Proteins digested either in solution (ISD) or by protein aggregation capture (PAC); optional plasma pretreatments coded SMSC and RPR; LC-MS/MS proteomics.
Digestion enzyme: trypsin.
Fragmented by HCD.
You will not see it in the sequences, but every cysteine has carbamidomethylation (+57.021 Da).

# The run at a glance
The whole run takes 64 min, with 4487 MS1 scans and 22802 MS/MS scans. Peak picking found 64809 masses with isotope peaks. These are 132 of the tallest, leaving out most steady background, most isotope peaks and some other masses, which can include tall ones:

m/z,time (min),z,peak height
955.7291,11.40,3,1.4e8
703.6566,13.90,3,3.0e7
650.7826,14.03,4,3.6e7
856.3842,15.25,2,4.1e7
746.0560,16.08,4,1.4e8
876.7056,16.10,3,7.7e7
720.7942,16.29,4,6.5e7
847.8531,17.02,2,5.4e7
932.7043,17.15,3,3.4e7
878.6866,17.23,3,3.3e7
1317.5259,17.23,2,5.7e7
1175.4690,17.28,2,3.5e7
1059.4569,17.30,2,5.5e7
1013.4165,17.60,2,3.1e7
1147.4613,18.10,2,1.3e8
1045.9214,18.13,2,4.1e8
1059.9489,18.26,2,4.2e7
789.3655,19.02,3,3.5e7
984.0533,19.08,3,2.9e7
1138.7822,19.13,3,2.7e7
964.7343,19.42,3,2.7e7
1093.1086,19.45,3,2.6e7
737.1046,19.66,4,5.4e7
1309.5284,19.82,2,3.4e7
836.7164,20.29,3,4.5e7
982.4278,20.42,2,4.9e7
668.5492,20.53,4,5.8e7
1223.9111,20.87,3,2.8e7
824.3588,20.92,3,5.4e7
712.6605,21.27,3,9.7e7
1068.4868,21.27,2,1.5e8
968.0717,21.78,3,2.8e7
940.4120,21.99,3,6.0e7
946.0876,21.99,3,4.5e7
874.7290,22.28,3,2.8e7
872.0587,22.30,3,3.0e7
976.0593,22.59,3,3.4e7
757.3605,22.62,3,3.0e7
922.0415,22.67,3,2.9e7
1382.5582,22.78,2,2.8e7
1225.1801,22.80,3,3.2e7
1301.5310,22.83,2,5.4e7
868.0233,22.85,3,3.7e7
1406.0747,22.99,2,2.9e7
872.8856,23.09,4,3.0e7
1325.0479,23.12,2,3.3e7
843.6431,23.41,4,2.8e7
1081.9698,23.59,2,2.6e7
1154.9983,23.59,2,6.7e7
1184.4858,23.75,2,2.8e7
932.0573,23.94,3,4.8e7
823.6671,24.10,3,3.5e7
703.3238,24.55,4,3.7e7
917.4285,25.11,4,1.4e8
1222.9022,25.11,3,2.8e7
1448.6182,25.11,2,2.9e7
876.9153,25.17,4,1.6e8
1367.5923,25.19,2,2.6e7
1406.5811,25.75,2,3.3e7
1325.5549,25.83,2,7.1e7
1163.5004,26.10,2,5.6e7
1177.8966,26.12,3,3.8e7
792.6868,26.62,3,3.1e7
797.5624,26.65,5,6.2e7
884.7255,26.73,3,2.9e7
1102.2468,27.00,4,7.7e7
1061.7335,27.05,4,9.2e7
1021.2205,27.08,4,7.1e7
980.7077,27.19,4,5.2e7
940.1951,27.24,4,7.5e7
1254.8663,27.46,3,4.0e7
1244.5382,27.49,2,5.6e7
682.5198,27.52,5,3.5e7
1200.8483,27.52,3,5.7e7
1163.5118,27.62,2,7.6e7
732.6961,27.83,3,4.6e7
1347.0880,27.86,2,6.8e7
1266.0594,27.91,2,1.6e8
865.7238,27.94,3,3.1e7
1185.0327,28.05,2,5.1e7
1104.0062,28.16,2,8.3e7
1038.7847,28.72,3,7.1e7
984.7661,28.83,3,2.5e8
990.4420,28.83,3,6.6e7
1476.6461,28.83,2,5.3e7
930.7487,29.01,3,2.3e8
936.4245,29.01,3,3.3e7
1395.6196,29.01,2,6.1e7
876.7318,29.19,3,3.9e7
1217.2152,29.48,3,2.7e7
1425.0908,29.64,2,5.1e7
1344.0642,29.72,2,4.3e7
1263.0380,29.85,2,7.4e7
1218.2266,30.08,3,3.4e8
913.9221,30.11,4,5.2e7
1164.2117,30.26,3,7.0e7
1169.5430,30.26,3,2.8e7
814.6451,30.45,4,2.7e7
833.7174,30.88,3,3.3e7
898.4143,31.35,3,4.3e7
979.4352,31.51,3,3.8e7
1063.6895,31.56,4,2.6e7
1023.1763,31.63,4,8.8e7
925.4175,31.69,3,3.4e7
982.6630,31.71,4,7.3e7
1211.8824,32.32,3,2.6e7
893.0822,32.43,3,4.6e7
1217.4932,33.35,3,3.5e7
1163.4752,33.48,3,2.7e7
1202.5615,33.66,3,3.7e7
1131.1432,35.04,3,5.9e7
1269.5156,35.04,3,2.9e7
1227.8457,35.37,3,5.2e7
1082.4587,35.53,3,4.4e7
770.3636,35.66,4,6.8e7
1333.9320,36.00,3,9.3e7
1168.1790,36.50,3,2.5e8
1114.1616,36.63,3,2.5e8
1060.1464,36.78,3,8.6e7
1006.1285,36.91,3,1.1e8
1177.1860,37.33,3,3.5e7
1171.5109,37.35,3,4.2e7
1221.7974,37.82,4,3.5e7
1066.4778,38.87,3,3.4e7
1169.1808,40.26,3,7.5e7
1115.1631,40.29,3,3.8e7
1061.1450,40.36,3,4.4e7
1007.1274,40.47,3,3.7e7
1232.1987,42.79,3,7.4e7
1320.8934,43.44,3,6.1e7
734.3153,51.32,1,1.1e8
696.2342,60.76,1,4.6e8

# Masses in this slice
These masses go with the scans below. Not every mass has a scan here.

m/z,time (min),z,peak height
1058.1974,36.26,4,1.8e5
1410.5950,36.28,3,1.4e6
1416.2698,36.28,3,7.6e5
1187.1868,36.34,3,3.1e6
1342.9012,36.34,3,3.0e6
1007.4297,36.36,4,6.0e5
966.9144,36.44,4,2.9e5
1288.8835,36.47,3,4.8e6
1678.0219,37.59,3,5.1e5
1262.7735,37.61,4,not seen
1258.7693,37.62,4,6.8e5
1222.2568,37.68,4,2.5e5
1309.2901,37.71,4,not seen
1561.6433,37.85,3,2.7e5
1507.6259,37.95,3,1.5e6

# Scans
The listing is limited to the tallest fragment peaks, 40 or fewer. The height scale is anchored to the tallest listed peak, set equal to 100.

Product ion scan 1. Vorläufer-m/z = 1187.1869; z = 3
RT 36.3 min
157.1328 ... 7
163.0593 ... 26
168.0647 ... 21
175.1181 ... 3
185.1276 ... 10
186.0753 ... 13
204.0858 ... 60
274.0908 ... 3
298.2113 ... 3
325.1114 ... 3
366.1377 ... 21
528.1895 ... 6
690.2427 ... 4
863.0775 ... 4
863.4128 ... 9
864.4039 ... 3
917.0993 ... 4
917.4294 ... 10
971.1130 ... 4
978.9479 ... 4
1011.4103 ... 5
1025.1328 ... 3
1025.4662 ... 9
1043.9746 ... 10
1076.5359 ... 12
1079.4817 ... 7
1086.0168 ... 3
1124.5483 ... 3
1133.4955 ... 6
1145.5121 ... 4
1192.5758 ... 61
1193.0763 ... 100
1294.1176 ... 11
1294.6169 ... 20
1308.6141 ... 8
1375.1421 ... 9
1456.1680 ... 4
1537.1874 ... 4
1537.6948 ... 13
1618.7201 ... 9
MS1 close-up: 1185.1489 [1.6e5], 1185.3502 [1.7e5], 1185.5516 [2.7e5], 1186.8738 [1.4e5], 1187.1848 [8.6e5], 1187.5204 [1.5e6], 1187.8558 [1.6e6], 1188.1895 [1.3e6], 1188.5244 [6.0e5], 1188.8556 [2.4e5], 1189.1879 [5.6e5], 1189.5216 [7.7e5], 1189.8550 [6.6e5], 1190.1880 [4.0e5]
Fragment annotation: -
Proposed peptides: unassigned

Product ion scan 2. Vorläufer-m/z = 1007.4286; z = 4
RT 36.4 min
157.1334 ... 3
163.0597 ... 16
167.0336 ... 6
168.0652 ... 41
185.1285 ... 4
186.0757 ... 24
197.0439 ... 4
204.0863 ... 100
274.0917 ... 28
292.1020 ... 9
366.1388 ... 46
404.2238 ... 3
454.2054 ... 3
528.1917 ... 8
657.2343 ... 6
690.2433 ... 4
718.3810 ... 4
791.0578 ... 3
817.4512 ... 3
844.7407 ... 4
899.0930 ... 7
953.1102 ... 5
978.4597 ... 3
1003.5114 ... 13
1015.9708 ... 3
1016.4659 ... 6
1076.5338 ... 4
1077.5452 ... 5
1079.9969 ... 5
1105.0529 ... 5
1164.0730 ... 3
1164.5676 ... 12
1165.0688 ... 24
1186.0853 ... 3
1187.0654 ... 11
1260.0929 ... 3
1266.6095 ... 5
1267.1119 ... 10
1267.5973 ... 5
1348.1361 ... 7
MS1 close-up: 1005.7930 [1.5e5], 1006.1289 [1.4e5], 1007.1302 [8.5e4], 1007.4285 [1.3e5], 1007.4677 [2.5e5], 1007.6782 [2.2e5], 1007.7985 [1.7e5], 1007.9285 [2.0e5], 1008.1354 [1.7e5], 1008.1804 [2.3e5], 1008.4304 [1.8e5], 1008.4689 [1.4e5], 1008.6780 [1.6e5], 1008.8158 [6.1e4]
Fragment annotation:
ion	m/z
y4	404.2238
y7 +SNL	718.3810
y8 +V	817.4512
y18^2	978.4597
oxonium HexNAc-2H2O	168.0652
oxonium HexNAc-H2O	186.0757
oxonium HexNAc	204.0863
oxonium NeuAc-H2O	274.0917
oxonium NeuAc	292.1020
oxonium HexHexNAc	366.1388
oxonium Hex2HexNAc	528.1917
oxonium HexHexNAcNeuAc	657.2343
Y1^2	1187.0654
Y1+Fuc^2	1260.0929
int(LA-CO)	157.1334
int(LA)	185.1285
Proposed peptides:
#1 ITPNNN(+1856.66)GTYACFVSNLATGR (90%)

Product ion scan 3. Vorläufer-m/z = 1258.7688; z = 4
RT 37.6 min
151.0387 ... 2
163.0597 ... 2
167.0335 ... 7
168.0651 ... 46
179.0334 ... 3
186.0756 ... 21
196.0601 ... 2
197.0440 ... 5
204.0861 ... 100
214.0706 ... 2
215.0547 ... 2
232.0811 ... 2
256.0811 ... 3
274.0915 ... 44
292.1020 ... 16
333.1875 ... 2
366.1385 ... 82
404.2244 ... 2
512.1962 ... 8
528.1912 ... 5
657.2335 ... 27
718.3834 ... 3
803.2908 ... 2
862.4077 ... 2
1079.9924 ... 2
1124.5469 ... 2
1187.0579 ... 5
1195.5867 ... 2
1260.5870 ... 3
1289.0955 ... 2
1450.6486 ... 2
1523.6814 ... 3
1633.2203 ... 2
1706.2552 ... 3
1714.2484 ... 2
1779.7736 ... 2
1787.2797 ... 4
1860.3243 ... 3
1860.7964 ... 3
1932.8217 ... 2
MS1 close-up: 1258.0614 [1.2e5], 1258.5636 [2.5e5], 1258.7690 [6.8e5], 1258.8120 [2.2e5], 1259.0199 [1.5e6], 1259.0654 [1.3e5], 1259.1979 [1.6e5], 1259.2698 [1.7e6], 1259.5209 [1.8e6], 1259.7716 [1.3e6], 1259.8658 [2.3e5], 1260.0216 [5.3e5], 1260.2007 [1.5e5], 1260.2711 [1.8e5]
Fragment annotation:
ion	m/z
y3 +TGR	333.1875
y4 +A	404.2244
y7 +SNL	718.3834
y10 +CFV	1124.5469
y11 +A	1195.5867
oxonium HexNAc-2H2O	168.0651
oxonium HexNAc-H2O	186.0756
oxonium HexNAc	204.0861
oxonium NeuAc-H2O	274.0915
oxonium NeuAc	292.1020
oxonium HexHexNAc	366.1385
oxonium HexHexNAcFuc	512.1962
oxonium Hex2HexNAc	528.1912
oxonium HexHexNAcNeuAc	657.2335
Y1^2	1187.0579
Y4^2	1450.6486
Proposed peptides:
#1 ITPNNNGTYACFVSNLATGR carrying about 2862 Da of N-glycan of unsettled composition (90%)

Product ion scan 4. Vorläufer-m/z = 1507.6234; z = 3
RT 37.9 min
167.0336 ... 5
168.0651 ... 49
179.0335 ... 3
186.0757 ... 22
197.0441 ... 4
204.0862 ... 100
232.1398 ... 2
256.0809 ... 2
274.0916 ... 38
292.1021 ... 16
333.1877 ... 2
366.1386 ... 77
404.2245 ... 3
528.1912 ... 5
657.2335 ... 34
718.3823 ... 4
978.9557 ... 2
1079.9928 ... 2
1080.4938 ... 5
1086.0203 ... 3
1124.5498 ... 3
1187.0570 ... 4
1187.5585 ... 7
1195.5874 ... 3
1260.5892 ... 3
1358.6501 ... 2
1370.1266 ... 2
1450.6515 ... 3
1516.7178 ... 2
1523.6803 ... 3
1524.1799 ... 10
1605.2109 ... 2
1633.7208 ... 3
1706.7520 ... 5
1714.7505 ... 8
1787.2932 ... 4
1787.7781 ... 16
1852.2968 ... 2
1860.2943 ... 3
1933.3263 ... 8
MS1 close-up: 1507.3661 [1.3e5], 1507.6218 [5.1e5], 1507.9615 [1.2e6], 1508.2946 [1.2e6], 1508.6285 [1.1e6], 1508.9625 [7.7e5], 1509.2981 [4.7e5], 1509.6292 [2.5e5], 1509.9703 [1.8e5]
Fragment annotation:
ion	m/z
y2 +GR	232.1398
y3 +T	333.1877
y4 +A	404.2245
y7 +SNL	718.3823
y10 +CFV	1124.5498
y11 +A	1195.5874
y12 +Y	1358.6501
y14 +GT	1516.7178
oxonium HexNAc-2H2O	168.0651
oxonium HexNAc-H2O	186.0757
oxonium HexNAc	204.0862
oxonium NeuAc-H2O	274.0916
oxonium NeuAc	292.1021
oxonium HexHexNAc	366.1386
oxonium Hex2HexNAc	528.1912
oxonium HexHexNAcNeuAc	657.2335
Y1^2	1187.0570
Y4^2	1450.6515
Y1^2 isotope	1187.5585
Proposed peptides:
#1 ITPNNN(+2350.83)GTYACFVSNLATGR (90%)

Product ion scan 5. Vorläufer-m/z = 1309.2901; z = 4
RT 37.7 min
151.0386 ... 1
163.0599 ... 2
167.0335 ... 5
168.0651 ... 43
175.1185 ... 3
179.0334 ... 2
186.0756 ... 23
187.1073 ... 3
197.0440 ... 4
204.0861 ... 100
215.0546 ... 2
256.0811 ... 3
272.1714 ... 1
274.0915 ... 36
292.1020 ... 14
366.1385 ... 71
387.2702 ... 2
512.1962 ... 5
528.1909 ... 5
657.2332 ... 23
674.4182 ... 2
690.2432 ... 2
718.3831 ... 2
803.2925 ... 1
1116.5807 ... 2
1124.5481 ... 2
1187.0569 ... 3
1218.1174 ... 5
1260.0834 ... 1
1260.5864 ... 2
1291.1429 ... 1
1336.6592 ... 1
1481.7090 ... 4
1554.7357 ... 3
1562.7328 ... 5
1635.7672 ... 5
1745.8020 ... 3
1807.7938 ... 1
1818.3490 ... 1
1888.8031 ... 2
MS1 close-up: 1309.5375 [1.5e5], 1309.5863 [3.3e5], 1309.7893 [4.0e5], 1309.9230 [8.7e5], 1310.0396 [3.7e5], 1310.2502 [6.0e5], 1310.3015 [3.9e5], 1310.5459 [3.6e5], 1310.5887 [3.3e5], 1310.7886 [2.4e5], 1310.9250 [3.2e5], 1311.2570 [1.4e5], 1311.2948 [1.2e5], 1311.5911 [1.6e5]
Fragment annotation: -
Proposed peptides: unassigned

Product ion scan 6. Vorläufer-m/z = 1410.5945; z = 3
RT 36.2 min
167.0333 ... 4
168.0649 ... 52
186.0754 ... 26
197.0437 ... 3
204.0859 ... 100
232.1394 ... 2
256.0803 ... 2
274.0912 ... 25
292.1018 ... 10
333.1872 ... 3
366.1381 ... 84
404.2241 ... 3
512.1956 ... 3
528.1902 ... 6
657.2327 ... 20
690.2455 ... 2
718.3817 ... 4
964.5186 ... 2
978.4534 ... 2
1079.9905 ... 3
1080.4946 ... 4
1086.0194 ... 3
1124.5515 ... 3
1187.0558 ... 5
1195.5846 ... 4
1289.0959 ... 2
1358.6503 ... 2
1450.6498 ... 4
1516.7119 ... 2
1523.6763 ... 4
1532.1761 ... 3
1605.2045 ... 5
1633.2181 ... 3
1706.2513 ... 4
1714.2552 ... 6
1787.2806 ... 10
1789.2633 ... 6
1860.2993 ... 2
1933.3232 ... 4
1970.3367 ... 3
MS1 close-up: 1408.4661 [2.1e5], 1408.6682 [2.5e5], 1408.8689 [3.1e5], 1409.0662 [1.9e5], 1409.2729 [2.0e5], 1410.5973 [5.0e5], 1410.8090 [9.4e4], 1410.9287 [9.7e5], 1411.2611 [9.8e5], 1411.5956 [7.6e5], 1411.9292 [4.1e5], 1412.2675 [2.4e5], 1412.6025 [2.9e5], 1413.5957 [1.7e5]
Fragment annotation:
ion	m/z
y2 +GR	232.1394
y3 +T	333.1872
y4 +A	404.2241
y7 +SNL	718.3817
y9 +FV	964.5186
y10 +C	1124.5515
y11 +A	1195.5846
y12 +Y	1358.6503
y14 +GT	1516.7119
y18^2	978.4534
oxonium HexNAc-2H2O	168.0649
oxonium HexNAc-H2O	186.0754
oxonium HexNAc	204.0859
oxonium NeuAc-H2O	274.0912
oxonium NeuAc	292.1018
oxonium HexHexNAc	366.1381
oxonium HexHexNAcFuc	512.1956
oxonium Hex2HexNAc	528.1902
oxonium HexHexNAcNeuAc	657.2327
Y1^2	1187.0558
Y4^2	1450.6498
Proposed peptides:
#1 ITPNNN(+2059.73)GTYACFVSNLATGR (90%)

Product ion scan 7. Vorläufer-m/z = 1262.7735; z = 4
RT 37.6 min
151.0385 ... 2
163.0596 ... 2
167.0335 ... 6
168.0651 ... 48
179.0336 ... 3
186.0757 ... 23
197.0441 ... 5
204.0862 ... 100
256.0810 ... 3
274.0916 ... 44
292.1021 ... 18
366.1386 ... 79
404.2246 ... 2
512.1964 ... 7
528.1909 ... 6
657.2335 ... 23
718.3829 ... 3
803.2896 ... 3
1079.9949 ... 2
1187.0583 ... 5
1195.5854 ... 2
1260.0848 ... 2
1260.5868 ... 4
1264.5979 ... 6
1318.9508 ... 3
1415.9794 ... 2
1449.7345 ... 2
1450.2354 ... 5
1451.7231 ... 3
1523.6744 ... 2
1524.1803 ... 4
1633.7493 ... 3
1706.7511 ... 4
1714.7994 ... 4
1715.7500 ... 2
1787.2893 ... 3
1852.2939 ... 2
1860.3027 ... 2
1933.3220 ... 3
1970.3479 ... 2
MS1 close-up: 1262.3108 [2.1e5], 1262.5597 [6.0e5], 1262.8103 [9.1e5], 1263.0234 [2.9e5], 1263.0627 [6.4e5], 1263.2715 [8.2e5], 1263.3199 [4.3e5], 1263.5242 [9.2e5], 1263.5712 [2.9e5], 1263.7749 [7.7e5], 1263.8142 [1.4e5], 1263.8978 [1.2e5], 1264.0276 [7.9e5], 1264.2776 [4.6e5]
Fragment annotation: -
Proposed peptides: no peptide assigned

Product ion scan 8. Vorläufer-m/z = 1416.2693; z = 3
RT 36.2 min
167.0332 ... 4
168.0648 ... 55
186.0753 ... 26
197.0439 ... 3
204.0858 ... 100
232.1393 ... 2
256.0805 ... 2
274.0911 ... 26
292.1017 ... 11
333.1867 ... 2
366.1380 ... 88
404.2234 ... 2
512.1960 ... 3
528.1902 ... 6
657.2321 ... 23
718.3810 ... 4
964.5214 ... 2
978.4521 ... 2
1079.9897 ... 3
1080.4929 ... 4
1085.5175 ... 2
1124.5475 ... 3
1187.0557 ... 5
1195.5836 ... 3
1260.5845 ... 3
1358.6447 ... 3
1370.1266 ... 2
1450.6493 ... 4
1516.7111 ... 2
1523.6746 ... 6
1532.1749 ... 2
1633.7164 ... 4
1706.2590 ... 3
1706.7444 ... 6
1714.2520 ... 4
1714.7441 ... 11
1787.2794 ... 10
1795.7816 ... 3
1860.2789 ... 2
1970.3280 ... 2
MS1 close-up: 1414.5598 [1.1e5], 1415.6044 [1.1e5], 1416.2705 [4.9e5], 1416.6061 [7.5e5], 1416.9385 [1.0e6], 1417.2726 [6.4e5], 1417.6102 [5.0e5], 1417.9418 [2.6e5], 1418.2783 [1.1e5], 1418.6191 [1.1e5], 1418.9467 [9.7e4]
Fragment annotation:
ion	m/z
y2 +GR	232.1393
y3 +T	333.1867
y4 +A	404.2234
y7 +SNL	718.3810
y9 +FV	964.5214
y10 +C	1124.5475
y11 +A	1195.5836
y12 +Y	1358.6447
y14 +GT	1516.7111
y18^2	978.4521
oxonium HexNAc-2H2O	168.0648
oxonium HexNAc-H2O	186.0753
oxonium HexNAc	204.0858
oxonium HexHexNAc	366.1380
oxonium HexHexNAcFuc	512.1960
oxonium Hex2HexNAc	528.1902
Y0^2	1085.5175
Y1^2	1187.0557
Y4^2	1450.6493
Proposed peptides:
#1 ITPNNNGTYACFVSNLATGR with an N-glycan of about 2077 Da, composition not settled (90%)

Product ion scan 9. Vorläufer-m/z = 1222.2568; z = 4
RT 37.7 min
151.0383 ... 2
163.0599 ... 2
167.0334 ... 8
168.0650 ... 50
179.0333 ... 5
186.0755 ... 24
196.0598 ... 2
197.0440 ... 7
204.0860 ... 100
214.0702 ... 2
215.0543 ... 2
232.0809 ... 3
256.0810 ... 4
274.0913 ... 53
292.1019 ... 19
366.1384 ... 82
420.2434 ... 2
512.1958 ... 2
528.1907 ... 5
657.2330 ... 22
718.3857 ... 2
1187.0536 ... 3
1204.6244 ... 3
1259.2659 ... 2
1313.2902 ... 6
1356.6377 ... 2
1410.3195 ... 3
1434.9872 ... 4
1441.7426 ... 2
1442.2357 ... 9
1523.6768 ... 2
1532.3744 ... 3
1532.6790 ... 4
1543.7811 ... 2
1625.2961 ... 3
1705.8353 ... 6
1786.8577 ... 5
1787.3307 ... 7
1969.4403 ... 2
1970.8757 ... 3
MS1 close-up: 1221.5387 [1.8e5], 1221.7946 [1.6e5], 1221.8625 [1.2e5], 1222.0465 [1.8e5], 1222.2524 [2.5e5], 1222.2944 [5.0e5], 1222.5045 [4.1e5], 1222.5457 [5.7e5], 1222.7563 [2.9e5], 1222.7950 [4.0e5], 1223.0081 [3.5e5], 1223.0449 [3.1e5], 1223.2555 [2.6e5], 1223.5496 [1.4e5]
Fragment annotation: -
Proposed peptides: unassigned

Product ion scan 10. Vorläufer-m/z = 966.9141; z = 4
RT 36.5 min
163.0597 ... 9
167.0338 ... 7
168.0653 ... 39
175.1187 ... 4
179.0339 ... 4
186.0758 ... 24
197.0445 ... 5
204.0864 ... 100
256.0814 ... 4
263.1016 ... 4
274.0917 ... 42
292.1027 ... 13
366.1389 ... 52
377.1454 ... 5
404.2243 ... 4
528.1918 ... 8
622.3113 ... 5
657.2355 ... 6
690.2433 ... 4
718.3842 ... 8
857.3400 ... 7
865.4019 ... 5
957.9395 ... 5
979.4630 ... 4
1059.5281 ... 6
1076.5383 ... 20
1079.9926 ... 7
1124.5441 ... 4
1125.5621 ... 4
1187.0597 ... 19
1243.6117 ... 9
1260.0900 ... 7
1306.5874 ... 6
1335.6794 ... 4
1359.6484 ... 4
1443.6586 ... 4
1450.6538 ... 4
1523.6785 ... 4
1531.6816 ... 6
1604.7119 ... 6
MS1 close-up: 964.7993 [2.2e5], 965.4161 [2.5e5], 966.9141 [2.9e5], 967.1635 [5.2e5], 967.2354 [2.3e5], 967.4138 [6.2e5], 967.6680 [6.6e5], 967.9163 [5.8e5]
Fragment annotation:
ion	m/z
y1 +R	175.1187
y4 +ATG	404.2243
y7 +SNL	718.3842
y10 +CFV	1124.5441
oxonium HexNAc-2H2O	168.0653
oxonium HexNAc-H2O	186.0758
oxonium HexNAc	204.0864
oxonium NeuAc-H2O	274.0917
oxonium NeuAc	292.1027
oxonium HexHexNAc	366.1389
oxonium Hex2HexNAc	528.1918
oxonium HexHexNAcNeuAc	657.2355
Y1^2	1187.0597
Y1+Fuc^2	1260.0900
Y4^2	1450.6538
Y5^2	1531.6816
Proposed peptides:
#1 ITPNNN(+1694.60)GTYACFVSNLATGR (90%)

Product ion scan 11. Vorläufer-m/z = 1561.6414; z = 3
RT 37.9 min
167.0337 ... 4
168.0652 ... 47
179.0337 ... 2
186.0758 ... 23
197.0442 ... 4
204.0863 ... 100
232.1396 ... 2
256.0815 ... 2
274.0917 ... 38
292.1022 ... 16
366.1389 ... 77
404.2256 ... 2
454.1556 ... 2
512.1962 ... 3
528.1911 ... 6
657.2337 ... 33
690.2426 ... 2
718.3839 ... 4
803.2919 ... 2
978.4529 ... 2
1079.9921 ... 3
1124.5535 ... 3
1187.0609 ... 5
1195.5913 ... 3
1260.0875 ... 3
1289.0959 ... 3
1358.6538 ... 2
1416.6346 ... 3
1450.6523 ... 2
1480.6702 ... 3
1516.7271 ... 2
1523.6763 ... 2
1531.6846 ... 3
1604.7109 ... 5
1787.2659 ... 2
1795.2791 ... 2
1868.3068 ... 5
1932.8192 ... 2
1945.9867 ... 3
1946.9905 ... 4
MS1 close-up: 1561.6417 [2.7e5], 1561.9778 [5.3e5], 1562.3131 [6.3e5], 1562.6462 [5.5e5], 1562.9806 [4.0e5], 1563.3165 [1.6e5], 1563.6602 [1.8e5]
Fragment annotation:
ion	m/z
y2 +GR	232.1396
y4 +AT	404.2256
y7 +SNL	718.3839
y10 +CFV	1124.5535
y11 +A	1195.5913
y12 +Y	1358.6538
y14 +GT	1516.7271
y18^2	978.4529
oxonium HexNAc-2H2O	168.0652
oxonium HexNAc-H2O	186.0758
oxonium HexNAc	204.0863
oxonium NeuAc-H2O	274.0917
oxonium NeuAc	292.1022
oxonium HexHexNAc	366.1389
oxonium HexHexNAcFuc	512.1962
oxonium Hex2HexNAc	528.1911
oxonium HexHexNAcNeuAc	657.2337
Y1^2	1187.0609
Y1+Fuc^2	1260.0875
Y4^2	1450.6523
Y5^2	1531.6846
Proposed peptides:
#1 ITPNNN(+2512.88)GTYACFVSNLATGR (90%)

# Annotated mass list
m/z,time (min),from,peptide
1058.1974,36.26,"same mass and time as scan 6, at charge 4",ITPNNN(+2059.73)GTYACFVSNLATGR
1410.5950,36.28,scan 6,ITPNNN(+2059.73)GTYACFVSNLATGR
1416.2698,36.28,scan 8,ITPNNNGTYACFVSNLATGR plus an N-glycan near 2077 Da; its composition is open
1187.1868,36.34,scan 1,unassigned
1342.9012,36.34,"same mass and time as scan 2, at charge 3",ITPNNN(+1856.66)GTYACFVSNLATGR
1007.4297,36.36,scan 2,ITPNNN(+1856.66)GTYACFVSNLATGR
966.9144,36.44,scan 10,ITPNNN(+1694.60)GTYACFVSNLATGR
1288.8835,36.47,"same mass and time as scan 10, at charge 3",ITPNNN(+1694.60)GTYACFVSNLATGR
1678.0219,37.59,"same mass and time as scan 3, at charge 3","ITPNNNGTYACFVSNLATGR with an N-glycan of about 2862 Da, composition not settled"
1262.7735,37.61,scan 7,unassigned
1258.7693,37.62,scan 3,"ITPNNNGTYACFVSNLATGR with an N-glycan of about 2862 Da, composition not settled"
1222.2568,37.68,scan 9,unassigned
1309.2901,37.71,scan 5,unassigned
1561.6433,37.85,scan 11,ITPNNN(+2512.88)GTYACFVSNLATGR
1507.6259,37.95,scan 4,ITPNNN(+2350.83)GTYACFVSNLATGR